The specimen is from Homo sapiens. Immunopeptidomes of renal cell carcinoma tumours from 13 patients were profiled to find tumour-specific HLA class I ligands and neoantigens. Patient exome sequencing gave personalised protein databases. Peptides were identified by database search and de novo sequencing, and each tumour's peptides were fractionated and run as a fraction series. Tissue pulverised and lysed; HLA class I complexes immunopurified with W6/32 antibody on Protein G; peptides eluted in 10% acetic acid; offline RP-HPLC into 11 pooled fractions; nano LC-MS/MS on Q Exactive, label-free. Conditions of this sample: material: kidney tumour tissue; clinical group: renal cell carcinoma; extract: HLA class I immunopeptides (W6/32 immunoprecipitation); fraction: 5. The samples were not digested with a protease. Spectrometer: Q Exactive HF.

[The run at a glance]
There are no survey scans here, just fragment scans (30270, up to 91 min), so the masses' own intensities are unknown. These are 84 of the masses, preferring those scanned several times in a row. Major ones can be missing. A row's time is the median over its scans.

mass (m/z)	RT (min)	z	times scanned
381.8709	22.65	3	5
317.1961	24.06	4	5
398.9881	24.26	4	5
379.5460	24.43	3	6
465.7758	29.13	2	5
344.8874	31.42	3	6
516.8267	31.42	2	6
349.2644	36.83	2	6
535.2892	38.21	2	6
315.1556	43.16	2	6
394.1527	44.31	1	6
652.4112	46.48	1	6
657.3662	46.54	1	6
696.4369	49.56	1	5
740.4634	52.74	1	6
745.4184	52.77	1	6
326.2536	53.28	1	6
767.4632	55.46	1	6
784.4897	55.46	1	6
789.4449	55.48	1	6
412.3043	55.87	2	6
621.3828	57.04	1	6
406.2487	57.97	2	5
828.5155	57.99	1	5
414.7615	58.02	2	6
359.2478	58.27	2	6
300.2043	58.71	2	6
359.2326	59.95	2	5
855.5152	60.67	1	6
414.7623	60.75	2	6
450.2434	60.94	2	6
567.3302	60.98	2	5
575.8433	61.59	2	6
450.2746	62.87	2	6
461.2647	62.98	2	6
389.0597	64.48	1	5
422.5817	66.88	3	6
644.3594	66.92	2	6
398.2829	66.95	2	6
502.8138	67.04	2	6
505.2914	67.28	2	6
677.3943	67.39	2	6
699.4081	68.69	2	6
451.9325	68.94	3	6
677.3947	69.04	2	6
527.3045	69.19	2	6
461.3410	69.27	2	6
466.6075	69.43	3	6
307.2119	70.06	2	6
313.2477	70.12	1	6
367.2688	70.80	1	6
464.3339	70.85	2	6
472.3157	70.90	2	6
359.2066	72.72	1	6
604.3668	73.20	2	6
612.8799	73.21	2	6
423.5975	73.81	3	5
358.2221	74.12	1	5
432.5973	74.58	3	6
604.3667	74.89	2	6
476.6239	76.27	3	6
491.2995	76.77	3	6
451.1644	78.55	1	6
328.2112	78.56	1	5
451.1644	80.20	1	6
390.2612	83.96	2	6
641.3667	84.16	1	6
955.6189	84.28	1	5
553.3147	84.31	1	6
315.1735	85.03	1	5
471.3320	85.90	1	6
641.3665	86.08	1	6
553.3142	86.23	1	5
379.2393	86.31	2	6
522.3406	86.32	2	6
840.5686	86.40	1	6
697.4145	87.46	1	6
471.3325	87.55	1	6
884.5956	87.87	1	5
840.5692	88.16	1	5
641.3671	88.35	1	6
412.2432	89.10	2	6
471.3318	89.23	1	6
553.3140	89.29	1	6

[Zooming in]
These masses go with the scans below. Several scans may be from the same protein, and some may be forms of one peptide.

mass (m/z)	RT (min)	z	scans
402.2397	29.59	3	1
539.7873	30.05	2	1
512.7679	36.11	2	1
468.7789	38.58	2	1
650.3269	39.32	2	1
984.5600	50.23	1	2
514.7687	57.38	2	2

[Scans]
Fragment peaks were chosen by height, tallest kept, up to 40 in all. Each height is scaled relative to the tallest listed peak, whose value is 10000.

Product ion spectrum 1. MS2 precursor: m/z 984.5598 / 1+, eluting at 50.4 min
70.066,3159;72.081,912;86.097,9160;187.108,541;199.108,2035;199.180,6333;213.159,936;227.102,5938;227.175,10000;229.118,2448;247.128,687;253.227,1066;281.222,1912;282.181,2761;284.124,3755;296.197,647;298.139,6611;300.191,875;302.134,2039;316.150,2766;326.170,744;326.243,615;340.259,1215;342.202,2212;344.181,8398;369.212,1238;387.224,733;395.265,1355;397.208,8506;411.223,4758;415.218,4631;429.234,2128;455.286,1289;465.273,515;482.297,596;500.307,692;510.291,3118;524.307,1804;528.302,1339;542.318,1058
Hits:
1. IIIDSVPEV [good, 90%]
2. LVLESVPDI [speculative, 5%]
More than one peptide fits the precursor and some of the fragments.
Fragment ions (top candidate): 227.175 b2, 86.097 immonium L/I, 344.181 y3, 298.139 int. IDS-H2O, 199.180 a2, 415.218 int. IDSV, 284.124 int. DSV-H2O, 70.066 immonium P, 316.150 int. IDS, 229.118 y2-H2O, 342.202 int. IID, 429.234 int. IIDS, 302.134 int. DSV, 524.307 b5-H2O, 455.286 b4, 340.259 b3, 542.318 b5, 72.081 immonium V, 326.170 y3-H2O, 247.128 y2

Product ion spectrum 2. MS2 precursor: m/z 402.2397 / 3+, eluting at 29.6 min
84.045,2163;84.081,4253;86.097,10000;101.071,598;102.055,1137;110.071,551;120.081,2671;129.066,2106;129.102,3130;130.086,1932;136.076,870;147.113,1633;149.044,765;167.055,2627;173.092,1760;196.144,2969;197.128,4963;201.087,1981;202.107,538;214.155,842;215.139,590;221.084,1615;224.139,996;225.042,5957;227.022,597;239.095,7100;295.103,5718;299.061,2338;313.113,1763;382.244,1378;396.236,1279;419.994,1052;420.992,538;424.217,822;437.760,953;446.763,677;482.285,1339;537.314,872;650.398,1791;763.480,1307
Hits:
1. QIAEIIRSFK [firm, 99%]
Fragment ions: 86.097 immonium L/I, 84.081 immonium K-NH3, 129.102 y1-H2O, 120.081 immonium F, 84.045 immonium E-H2O, 130.086 y1-NH3, 650.398 y5, 147.113 y1, 382.244 y6(2+), 482.285 y8(2+), 763.480 y6, 396.236 precursor-H2O(3+), 102.055 immonium E, 224.139 b2-H2O, 437.760 y7-H2O(2+), 537.314 y4, 214.155 a2, 424.217 b4-H2O, 446.763 y7(2+), 101.071 a1

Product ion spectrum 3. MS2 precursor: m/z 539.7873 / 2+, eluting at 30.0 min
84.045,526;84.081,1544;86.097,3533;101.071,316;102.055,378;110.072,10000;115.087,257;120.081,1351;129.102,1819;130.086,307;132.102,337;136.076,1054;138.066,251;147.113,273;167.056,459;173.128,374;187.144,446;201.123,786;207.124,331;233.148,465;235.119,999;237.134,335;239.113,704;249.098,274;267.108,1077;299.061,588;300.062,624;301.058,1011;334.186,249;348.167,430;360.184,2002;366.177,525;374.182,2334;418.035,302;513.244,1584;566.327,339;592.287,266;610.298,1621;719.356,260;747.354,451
Hits:
1. HEVFPHVTL [firm, 99%]
Fragment ions: 110.072 immonium H, 86.097 immonium L/I, 374.182 b6(2+), 610.298 b5, 513.244 b4, 120.081 immonium F, 267.108 b2, 235.119 int. PH, 201.123 int. VT, 239.113 a2, 84.045 immonium E-H2O, 366.177 b3, 233.148 y2, 747.354 b6, 348.167 b3-H2O, 102.055 immonium E, 173.128 int. VT-CO, 566.327 y5, 132.102 y1, 237.134 int. HV, 207.124 int. PH-CO, 249.098 b2-H2O, 592.287 b5-H2O, 719.356 a6, 334.186 int. PHV

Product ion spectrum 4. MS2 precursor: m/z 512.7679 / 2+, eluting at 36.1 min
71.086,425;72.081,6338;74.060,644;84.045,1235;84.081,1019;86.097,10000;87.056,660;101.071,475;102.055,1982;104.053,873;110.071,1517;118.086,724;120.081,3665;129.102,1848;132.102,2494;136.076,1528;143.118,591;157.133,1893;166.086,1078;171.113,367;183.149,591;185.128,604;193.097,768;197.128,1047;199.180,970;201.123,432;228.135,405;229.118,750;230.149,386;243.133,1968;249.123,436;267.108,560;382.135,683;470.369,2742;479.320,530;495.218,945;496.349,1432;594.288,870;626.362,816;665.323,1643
Hits:
1. HEDIVAVEL [firm, 99%]
Fragment ions: 86.097 immonium L/I, 72.081 immonium V, 132.102 y1, 102.055 immonium E, 243.133 y2-H2O, 665.323 b6, 110.071 immonium H, 84.045 immonium E-H2O, 495.218 b4, 594.288 b5, 229.118 int. DI, 382.135 b3, 143.118 int. VA-CO, 267.108 b2, 201.123 int. DI-CO, 171.113 int. VA

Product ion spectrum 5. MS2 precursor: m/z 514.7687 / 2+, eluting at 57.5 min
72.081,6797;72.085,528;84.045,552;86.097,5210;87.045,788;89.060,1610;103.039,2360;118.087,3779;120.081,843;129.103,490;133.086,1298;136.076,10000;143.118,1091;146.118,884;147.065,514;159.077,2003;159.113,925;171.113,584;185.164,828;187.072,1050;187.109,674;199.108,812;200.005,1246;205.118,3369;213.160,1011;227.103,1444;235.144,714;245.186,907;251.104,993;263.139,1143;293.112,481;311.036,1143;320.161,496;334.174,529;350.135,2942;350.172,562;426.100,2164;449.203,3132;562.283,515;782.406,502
Hits:
1. DAYVIVYSV [firm, 99%]
Fragment ions: 136.076 immonium Y, 72.081 immonium V, 86.097 immonium L/I, 118.087 y1, 205.118 y2, 449.203 b4, 350.135 b3, 159.077 a2, 263.139 int. YV, 187.072 b2, 213.160 int. VI, 251.104 int. YS, 185.164 int. VI-CO, 235.144 int. YV-CO, 187.109 y2-H2O, 350.172 y3-H2O, 334.174 int. AYV, 562.283 b5

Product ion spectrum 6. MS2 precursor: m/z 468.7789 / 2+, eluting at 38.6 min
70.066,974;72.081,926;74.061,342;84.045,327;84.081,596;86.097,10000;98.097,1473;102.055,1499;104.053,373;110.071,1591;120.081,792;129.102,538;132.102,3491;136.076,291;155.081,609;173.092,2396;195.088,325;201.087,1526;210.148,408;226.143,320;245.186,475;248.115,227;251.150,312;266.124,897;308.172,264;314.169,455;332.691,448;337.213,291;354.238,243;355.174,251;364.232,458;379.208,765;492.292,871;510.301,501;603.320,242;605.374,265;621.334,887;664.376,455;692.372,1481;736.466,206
Hits:
1. AELLHGALL [firm, 99%]
Fragment ions: 86.097 immonium L/I, 132.102 y1, 173.092 a2, 110.071 immonium H, 201.087 b2, 102.055 immonium E, 692.372 b7, 266.124 int. HGA, 621.334 b6, 379.208 int. LHGA, 510.301 y5, 245.186 y2, 364.232 int. LLH, 664.376 a7, 314.169 b3, 84.045 immonium E-H2O, 195.088 int. HG, 251.150 int. LH, 308.172 int. LHG, 603.320 b6-H2O, 736.466 y7

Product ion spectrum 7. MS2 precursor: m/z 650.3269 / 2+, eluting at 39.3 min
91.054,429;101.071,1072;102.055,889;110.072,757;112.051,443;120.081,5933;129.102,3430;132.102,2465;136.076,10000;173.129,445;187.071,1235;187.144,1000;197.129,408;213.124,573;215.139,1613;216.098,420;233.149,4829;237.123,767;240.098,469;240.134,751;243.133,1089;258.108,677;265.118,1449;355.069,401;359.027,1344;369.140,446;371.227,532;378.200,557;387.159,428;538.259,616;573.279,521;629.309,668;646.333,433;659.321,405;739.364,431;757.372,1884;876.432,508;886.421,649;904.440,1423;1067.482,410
Hits:
1. KELEEQFYTL [firm, 99%]
Fragment ions: 136.076 immonium Y, 120.081 immonium F, 233.149 y2, 132.102 y1, 757.372 b6, 215.139 y2-H2O, 265.118 int. YT, 904.440 b7, 243.133 int. EL, 101.071 immonium Q, 102.055 immonium E, 237.123 int. YT-CO, 240.134 b2-H2O, 258.108 int. EQ, 629.309 b5, 886.421 b7-H2O, 378.200 y3-H2O, 371.227 b3, 240.098 int. EQ-H2O, 739.364 b6-H2O

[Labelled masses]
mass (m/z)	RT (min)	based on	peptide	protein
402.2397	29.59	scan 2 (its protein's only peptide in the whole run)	QIAEIIRSFK	PUM3 (rests on one peptide)
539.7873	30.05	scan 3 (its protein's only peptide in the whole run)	HEVFPHVTL	UBASH3A (rests on one peptide)
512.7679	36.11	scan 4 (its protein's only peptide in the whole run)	HEDIVAVEL	DIS3 (rests on one peptide)
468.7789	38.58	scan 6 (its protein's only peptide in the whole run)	AELLHGALL	SEZ6L2 (rests on one peptide)
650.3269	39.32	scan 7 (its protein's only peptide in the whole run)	KELEEQFYTL	AFF3 (rests on one peptide)
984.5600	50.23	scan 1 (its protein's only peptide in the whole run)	IIIDSVPEV	ZHX3 (rests on one peptide)
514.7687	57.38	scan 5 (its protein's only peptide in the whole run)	DAYVIVYSV	RRAD (rests on one peptide)